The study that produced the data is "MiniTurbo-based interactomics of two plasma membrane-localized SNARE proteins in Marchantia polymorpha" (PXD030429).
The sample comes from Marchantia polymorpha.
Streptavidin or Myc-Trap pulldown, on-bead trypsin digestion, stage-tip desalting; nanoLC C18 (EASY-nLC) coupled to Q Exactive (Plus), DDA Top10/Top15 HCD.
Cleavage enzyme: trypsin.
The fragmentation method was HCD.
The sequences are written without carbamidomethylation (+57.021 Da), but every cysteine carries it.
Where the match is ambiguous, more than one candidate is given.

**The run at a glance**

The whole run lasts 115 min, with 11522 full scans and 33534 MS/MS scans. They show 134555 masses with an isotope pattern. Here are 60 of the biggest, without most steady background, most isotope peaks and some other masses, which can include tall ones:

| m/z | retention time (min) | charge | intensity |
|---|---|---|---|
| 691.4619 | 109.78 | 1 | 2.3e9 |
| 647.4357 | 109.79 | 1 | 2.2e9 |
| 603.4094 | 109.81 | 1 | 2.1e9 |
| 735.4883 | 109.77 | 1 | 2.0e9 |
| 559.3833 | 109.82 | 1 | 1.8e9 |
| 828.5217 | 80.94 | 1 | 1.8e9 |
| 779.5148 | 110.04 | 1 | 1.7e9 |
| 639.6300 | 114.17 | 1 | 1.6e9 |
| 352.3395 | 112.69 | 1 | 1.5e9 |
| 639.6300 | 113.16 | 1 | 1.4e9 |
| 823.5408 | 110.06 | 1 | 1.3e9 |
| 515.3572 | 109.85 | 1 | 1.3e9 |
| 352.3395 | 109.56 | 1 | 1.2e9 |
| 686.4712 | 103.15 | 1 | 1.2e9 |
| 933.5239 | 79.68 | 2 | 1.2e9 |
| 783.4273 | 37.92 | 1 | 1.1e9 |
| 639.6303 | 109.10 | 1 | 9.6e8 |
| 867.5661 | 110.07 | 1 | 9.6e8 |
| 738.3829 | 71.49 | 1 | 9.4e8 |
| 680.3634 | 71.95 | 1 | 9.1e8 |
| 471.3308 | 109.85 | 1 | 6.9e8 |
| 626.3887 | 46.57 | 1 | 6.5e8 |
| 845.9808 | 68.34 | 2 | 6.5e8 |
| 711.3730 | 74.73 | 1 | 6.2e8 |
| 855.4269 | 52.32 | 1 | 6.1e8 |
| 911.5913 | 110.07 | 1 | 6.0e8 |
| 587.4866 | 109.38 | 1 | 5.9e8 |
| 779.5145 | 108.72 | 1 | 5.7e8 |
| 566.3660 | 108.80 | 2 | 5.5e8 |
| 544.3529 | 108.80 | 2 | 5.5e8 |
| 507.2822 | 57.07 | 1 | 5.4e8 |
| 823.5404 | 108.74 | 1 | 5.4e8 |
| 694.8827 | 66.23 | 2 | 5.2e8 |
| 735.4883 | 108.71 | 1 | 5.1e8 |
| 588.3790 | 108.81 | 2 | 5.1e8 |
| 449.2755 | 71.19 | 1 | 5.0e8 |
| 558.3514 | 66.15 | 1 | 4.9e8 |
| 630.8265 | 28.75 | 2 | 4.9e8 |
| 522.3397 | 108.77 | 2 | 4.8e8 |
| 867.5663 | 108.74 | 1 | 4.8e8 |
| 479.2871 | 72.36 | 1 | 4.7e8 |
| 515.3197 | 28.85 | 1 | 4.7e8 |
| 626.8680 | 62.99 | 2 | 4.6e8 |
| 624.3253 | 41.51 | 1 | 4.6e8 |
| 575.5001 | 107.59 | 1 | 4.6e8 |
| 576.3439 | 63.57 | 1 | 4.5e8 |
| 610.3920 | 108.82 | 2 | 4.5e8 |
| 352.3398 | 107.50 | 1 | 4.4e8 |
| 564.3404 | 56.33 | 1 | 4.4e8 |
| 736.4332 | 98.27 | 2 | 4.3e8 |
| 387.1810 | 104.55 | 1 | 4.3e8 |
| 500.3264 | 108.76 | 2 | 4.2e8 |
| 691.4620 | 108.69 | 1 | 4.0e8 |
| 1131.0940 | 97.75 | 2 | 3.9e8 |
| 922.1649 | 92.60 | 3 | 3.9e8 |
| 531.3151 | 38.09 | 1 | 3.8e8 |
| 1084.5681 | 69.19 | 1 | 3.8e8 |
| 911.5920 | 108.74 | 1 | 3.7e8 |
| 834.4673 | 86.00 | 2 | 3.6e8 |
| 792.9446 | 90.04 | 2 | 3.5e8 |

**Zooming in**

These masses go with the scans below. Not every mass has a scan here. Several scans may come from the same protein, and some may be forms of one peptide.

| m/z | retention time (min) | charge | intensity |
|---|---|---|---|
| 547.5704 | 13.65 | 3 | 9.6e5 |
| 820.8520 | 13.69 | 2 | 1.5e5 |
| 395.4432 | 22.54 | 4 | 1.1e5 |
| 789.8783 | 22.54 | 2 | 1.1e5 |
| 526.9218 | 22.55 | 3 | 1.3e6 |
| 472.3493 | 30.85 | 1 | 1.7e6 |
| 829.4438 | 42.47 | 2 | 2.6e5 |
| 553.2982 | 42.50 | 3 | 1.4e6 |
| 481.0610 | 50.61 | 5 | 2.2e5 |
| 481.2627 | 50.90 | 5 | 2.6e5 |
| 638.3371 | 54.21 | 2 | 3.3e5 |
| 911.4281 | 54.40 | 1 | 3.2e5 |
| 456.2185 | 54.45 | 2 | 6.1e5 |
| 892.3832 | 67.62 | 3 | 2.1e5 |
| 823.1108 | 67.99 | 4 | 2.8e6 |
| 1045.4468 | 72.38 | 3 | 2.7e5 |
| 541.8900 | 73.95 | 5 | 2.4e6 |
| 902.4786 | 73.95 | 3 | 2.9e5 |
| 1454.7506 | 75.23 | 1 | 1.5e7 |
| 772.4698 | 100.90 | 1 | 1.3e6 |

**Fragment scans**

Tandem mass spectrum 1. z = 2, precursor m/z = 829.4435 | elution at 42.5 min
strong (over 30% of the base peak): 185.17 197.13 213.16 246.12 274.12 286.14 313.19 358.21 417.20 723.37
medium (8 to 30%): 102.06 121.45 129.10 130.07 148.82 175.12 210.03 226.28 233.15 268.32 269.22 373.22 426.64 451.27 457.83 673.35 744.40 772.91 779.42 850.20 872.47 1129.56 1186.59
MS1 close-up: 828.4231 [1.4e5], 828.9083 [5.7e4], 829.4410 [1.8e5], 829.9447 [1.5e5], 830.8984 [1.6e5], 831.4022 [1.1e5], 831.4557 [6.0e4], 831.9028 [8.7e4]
Peak annotations:
102.06 → Imm-E
175.12 → y1
185.17 → a2
213.16 → b2
373.22 → y3
723.37 → y13²⁺
744.40 → y6
772.91 → y14²⁺
872.47 → y7
1186.59 → y10
Match: IVTSANEAKEIETPR (confidence 0.85)
Source protein: Uncharacterized protein (MARPO_0012s0024, A0A2R6XJ02)

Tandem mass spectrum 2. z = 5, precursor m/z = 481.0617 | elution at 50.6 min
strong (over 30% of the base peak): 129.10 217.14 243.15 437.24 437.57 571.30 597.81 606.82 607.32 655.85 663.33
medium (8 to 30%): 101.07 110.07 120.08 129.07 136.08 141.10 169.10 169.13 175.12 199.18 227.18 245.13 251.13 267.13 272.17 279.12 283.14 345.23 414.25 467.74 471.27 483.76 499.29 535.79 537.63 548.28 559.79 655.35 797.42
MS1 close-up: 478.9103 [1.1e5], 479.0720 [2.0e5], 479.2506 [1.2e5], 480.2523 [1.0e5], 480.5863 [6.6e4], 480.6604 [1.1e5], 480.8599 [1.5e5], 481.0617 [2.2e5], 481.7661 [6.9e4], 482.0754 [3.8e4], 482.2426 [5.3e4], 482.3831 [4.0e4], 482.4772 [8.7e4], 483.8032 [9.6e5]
Peak annotations:
101.07 → Imm-Q
110.07 → Imm-H
175.12 → y1
272.17 → y2
467.74 → y8²⁺
559.79 → y10²⁺
607.32 → y11-H2O²⁺
797.42 → y7
Match: TKPGQVSGKDGLLPSHPLADEPR with an M+2 precursor (confidence 0.60)
Source protein: Uncharacterized protein (MARPO_0012s0024, A0A2R6XJ02), if the peptide is right

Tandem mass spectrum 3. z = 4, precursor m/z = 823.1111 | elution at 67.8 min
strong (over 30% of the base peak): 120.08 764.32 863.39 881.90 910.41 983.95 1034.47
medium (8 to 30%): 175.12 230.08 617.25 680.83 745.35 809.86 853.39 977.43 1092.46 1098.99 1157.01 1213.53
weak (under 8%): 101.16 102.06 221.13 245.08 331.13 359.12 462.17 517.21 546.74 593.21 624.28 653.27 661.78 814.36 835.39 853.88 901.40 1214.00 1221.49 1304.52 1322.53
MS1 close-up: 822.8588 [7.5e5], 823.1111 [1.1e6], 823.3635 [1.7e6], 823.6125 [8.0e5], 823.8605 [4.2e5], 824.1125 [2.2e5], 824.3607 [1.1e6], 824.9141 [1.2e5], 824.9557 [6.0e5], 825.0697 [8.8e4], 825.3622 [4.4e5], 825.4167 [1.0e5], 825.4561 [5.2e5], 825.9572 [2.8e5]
Peak annotations:
102.06 → Imm-E
120.08 → Imm-F
175.12 → y1
230.08 → ND internal
245.08 → ED internal
331.13 → SNE internal
359.12 → NDE internal
546.74 → b9²⁺
617.25 → b5
624.28 → y10²⁺
653.27 → b11-NH3²⁺
661.78 → b11²⁺
680.83 → y11²⁺
745.35 → y12²⁺
764.32 → b6
809.86 → y13²⁺
853.39 → y14²⁺
863.39 → b7
881.90 → y15²⁺
901.40 → y16-H2O²⁺
910.41 → y16²⁺
977.43 → b8
983.95 → y17²⁺
1034.47 → y18²⁺
1092.46 → b9
1098.99 → y19²⁺
1213.53 → y21²⁺
Match: REDTDFVNDETFGGSEEISNEERAEQER with an M+1 precursor (confidence 0.99)
Source protein: Uncharacterized protein (MARPO_0012s0024, A0A2R6XJ02)

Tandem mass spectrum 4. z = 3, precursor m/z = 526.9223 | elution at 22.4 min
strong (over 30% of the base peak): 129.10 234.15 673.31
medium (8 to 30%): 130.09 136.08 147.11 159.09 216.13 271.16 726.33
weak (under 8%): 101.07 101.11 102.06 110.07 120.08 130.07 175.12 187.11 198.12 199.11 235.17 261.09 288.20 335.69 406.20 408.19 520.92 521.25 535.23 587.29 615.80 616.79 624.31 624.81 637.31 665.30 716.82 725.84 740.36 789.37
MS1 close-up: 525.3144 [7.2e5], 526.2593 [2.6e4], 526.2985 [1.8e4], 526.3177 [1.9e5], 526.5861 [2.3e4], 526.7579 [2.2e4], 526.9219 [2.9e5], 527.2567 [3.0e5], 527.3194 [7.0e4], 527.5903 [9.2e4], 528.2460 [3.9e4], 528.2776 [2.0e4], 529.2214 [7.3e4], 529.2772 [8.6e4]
Peak annotations:
101.11 → Imm-K
102.06 → Imm-E
129.10 → y1-H2O
130.09 → y1-NH3
147.11 → y1
159.09 → Imm-W
216.13 → y2-H2O
234.15 → y2
271.16 → b4²⁺
335.69 → b5²⁺
406.20 → y4
520.92 → precursor-H2O³⁺
521.25 → precursor-H2O³⁺ M+1
535.23 → y5
587.29 → b9²⁺
615.80 → b10²⁺
673.31 → b11²⁺
716.82 → b12²⁺
Match: LRRDESWTEGDSK (confidence 0.99)
Source protein: Uncharacterized protein (MARPO_0012s0024, A0A2R6XJ02)

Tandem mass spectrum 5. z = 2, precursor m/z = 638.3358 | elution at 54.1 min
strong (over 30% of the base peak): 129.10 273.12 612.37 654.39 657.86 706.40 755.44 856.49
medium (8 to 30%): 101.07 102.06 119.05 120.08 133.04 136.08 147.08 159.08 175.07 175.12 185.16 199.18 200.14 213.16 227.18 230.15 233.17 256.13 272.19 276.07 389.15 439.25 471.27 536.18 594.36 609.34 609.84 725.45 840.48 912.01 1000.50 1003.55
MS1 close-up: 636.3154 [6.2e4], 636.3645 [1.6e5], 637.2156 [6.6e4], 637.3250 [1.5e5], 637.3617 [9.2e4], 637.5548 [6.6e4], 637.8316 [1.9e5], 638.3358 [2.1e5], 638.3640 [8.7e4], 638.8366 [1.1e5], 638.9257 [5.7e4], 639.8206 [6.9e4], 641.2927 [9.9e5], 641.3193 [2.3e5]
Peak annotations:
120.08 → Imm-F
159.08 → b2
175.12 → y1
273.12 → b3
654.39 → y6
755.44 → y7
856.49 → y8
1003.55 → y9
Match: TGNFTTPPTALR (confidence 0.99)
Source protein: Uncharacterized protein (MARPO_0012s0024, A0A2R6XJ02)

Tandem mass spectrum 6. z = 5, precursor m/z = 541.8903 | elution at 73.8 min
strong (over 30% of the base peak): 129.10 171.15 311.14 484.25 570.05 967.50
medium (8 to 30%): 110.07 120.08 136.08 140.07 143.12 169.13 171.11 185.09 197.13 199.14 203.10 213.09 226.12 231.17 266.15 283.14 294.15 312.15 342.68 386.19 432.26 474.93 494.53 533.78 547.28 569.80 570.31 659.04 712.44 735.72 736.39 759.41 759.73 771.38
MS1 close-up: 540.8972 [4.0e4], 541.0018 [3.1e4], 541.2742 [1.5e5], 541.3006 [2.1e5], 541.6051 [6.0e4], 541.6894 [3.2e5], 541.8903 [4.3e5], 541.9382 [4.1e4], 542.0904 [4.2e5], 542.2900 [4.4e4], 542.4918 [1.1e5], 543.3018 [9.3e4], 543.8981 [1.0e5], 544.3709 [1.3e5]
Peak annotations:
110.07 → Imm-H
143.12 → VA-CO internal
169.13 → PV-CO internal
171.11 → VA internal
171.15 → VV-CO internal
197.13 → PV internal
199.14 → VV internal
203.10 → a2
213.09 → b2-H2O
312.15 → b3-H2O
342.68 → y6²⁺
386.19 → y7²⁺
432.26 → y4
474.93 → y13³⁺
484.25 → y9²⁺
533.78 → y10²⁺
547.28 → y5
659.04 → y18³⁺
735.72 → y20³⁺
759.41 → y21³⁺
771.38 → y7
967.50 → y9
Match: ETVVADDPVKLDDKLVPVSHDSLGR with an M+1 precursor (confidence 0.90)
Source protein: Uncharacterized protein (MARPO_0012s0024, A0A2R6XJ02)

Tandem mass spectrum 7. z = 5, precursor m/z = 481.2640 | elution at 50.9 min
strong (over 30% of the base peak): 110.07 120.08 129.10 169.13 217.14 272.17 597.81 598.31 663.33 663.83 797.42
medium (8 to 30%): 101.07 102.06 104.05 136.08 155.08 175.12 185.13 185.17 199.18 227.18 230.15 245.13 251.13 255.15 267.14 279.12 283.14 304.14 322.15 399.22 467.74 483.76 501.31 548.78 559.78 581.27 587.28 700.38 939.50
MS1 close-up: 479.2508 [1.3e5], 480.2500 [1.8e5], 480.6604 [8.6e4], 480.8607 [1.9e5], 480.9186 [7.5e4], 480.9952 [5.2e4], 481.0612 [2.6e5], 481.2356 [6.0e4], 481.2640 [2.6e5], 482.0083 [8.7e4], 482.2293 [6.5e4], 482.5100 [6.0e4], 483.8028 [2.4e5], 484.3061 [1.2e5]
Peak annotations:
101.07 → Imm-Q
102.06 → Imm-E
110.07 → Imm-H
175.12 → y1
230.15 → b2
255.15 → y2-NH3
272.17 → y2
283.14 → PGQ internal
304.14 → PSH-H2O internal
322.15 → PSH internal
399.22 → y7²⁺
467.74 → y8²⁺
559.78 → y10²⁺
587.28 → y5
797.42 → y7
Match: TKPGQVSGKDGLLPSHPLADEPR with an M+3 precursor (confidence 0.90)
Source protein: Uncharacterized protein (MARPO_0012s0024, A0A2R6XJ02)

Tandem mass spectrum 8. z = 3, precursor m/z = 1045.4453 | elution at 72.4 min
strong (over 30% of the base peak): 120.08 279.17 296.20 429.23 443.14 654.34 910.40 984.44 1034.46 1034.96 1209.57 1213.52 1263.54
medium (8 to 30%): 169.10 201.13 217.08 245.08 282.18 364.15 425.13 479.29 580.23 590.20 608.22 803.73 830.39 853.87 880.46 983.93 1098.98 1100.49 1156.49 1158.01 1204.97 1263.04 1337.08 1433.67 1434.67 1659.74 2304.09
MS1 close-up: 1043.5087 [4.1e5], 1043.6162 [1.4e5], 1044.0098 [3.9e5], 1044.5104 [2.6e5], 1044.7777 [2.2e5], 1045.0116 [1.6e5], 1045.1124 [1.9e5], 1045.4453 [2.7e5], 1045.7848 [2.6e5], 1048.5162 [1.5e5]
Peak annotations:
120.08 → Imm-F
217.08 → a2
245.08 → b2
443.14 → b4-H2O
580.23 → a5
590.20 → b5-H2O
608.22 → b5
910.40 → y16²⁺
983.93 → y17²⁺
984.44 → y17²⁺ M+1
1034.46 → y18²⁺
1034.96 → y18²⁺ M+1
1098.98 → y19²⁺
1156.49 → y20²⁺
1213.52 → y21²⁺
1263.04 → y22²⁺
1263.54 → y22²⁺ M+1
Match: EDTDFVNDETFGGSEEISNEERAEQER with an M+2 precursor (confidence 0.85)
Source protein: Uncharacterized protein (MARPO_0012s0024, A0A2R6XJ02)

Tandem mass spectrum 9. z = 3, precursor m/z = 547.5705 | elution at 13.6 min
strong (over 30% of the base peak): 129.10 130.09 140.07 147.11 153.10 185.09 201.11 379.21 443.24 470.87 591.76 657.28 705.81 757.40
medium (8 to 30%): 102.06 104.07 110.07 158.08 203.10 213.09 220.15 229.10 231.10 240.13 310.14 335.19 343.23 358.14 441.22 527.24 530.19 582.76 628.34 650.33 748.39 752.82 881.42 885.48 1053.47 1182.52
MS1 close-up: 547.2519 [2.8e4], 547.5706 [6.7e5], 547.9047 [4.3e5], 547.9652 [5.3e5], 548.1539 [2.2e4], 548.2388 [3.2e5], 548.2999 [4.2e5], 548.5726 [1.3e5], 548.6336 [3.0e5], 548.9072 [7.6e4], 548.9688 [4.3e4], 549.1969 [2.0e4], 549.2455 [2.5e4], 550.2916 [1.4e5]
Peak annotations:
102.06 → a1
129.10 → y1-H2O
130.09 → y1-NH3
147.11 → y1
203.10 → a2
213.09 → b2-H2O
231.10 → b2
310.14 → b3-H2O
335.19 → y3
358.14 → PME internal
441.22 → y8²⁺
470.87 → y13³⁺
527.24 → y10²⁺
530.19 → PMEGD internal
582.76 → y11-H2O²⁺
591.76 → y11²⁺
657.28 → y12²⁺
705.81 → y13²⁺
881.42 → y8
1053.47 → y10
1182.52 → y11
Match: ETPMEGDSSEKDTSK (confidence 0.99)
Source protein: Uncharacterized protein (MARPO_0012s0024, A0A2R6XJ02)

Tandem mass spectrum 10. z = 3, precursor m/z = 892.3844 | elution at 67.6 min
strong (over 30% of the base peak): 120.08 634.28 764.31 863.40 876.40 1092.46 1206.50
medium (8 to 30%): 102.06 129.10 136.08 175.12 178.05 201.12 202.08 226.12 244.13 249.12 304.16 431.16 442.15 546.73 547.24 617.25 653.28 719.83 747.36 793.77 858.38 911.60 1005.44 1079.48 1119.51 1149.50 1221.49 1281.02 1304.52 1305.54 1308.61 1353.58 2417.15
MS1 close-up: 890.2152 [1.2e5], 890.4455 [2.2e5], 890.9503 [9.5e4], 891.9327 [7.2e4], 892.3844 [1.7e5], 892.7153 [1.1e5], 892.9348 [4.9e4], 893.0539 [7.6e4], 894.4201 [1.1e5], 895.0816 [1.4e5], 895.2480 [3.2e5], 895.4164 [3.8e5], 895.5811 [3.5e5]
Peak annotations:
102.06 → Imm-E
120.08 → Imm-F
175.12 → y1
201.12 → IS internal
304.16 → y2
546.73 → b9²⁺
547.24 → y4
617.25 → b5
634.28 → y5
653.28 → b11-NH3²⁺
747.36 → y6
764.31 → b6
858.38 → y7-H2O
863.40 → b7
876.40 → y7
1005.44 → y8
1092.46 → b9
1149.50 → y10
1206.50 → y11
1221.49 → b10
1304.52 → b11-H2O
1305.54 → b11-NH3
1353.58 → y12
Match: REDTDFVNDETFGGSEEISNEER (confidence 0.99)
Source protein: Uncharacterized protein (MARPO_0012s0024, A0A2R6XJ02)

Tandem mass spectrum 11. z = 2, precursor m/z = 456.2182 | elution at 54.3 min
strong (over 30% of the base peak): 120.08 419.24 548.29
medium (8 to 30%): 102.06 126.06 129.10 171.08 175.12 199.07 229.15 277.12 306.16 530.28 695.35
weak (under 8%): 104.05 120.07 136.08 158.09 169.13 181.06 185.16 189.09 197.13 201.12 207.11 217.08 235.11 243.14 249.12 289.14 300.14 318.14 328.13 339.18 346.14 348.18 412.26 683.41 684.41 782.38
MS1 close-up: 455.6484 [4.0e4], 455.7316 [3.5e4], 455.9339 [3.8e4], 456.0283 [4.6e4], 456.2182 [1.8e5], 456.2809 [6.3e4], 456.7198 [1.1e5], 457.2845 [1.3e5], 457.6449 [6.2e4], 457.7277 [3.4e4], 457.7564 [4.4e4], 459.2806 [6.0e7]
Peak annotations:
102.06 → a1
104.05 → Imm-M
120.08 → Imm-F
158.09 → y1-NH3
175.12 → y1
189.09 → a2
199.07 → b2-H2O
207.11 → SF-CO internal
217.08 → b2
235.11 → SF internal
243.14 → EL internal
249.12 → FE-CO internal
277.12 → FE internal
289.14 → y2-NH3
306.16 → y2
339.18 → y5-H2O²⁺
346.14 → b3-H2O
348.18 → y5²⁺
419.24 → y3
530.28 → y4-H2O
548.29 → y4
695.35 → y5
782.38 → y6
Match: ESFELMR (confidence 0.99)
Source protein: Uncharacterized protein (MARPO_0012s0024, A0A2R6XJ02)

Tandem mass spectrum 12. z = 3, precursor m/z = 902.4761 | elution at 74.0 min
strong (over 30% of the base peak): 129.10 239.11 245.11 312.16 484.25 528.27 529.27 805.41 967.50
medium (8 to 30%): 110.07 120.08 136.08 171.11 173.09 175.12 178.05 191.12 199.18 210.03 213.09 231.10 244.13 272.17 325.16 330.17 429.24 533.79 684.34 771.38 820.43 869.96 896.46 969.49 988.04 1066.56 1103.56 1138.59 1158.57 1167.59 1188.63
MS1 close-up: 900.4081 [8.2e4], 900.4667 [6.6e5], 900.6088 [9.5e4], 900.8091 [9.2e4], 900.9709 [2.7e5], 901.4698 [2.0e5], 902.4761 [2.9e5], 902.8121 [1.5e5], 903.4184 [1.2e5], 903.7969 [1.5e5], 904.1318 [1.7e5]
Peak annotations:
110.07 → Imm-H
171.11 → VA internal
175.12 → y1
213.09 → b2-H2O
231.10 → b2
244.13 → DK internal
312.16 → b3-H2O
330.17 → b3
429.24 → b4
484.25 → y9²⁺
529.27 → y5-H2O
533.79 → y10²⁺
684.34 → y6
771.38 → y7
896.46 → precursor-NH3³⁺
967.50 → y9
988.04 → y18²⁺
1066.56 → y10
1138.59 → y21²⁺
Match: ETVVADDPVKLDDKLVPVSHDSLGR with an M+1 precursor (confidence 0.90)
Source protein: Uncharacterized protein (MARPO_0012s0024, A0A2R6XJ02)

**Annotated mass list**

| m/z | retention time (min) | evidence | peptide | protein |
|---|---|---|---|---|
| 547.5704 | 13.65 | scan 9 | ETPMEGDSSEKDTSK | Uncharacterized protein (A0A2R6XJ02) |
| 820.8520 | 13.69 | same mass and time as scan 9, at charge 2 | ETPMEGDSSEKDTSK | Uncharacterized protein (A0A2R6XJ02) |
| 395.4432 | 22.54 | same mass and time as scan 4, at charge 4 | LRRDESWTEGDSK | Uncharacterized protein (A0A2R6XJ02) |
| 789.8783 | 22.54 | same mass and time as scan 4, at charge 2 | LRRDESWTEGDSK | Uncharacterized protein (A0A2R6XJ02) |
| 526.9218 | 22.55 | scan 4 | LRRDESWTEGDSK | Uncharacterized protein (A0A2R6XJ02) |
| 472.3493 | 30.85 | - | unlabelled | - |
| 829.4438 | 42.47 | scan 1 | IVTSANEAKEIETPR | Uncharacterized protein (A0A2R6XJ02) |
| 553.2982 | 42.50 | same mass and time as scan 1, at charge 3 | IVTSANEAKEIETPR | Uncharacterized protein (A0A2R6XJ02) |
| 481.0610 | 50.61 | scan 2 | TKPGQVSGKDGLLPSHPLADEPR with an M+2 precursor (uncertain) | Uncharacterized protein (A0A2R6XJ02), if the peptide is right |
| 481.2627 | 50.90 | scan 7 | TKPGQVSGKDGLLPSHPLADEPR with an M+3 precursor | Uncharacterized protein (A0A2R6XJ02) |
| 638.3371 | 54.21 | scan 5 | TGNFTTPPTALR | Uncharacterized protein (A0A2R6XJ02) |
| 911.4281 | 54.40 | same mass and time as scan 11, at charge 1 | ESFELMR | Uncharacterized protein (A0A2R6XJ02) |
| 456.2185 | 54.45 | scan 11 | ESFELMR | Uncharacterized protein (A0A2R6XJ02) |
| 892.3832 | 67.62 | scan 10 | REDTDFVNDETFGGSEEISNEER | Uncharacterized protein (A0A2R6XJ02) |
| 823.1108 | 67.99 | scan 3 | REDTDFVNDETFGGSEEISNEERAEQER with an M+1 precursor | Uncharacterized protein (A0A2R6XJ02) |
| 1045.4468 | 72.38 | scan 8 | EDTDFVNDETFGGSEEISNEERAEQER with an M+2 precursor | Uncharacterized protein (A0A2R6XJ02) |
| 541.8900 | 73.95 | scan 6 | ETVVADDPVKLDDKLVPVSHDSLGR with an M+1 precursor | Uncharacterized protein (A0A2R6XJ02) |
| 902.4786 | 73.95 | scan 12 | ETVVADDPVKLDDKLVPVSHDSLGR with an M+1 precursor | Uncharacterized protein (A0A2R6XJ02) |
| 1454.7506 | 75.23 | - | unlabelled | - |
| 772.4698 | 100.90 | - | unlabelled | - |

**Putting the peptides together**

- Scans 1, 3, 4, 5, 6, 7, 8, 9, 10, 11 and 12: 10 peptides of Uncharacterized protein (MARPO_0012s0024, A0A2R6XJ02). These scans cover residues 245-256, 291-318, 322-328, 437-451, 465-489, 509-523, 582-604 and 607-619 of its 1561 residues. Scan 2 may belong here too.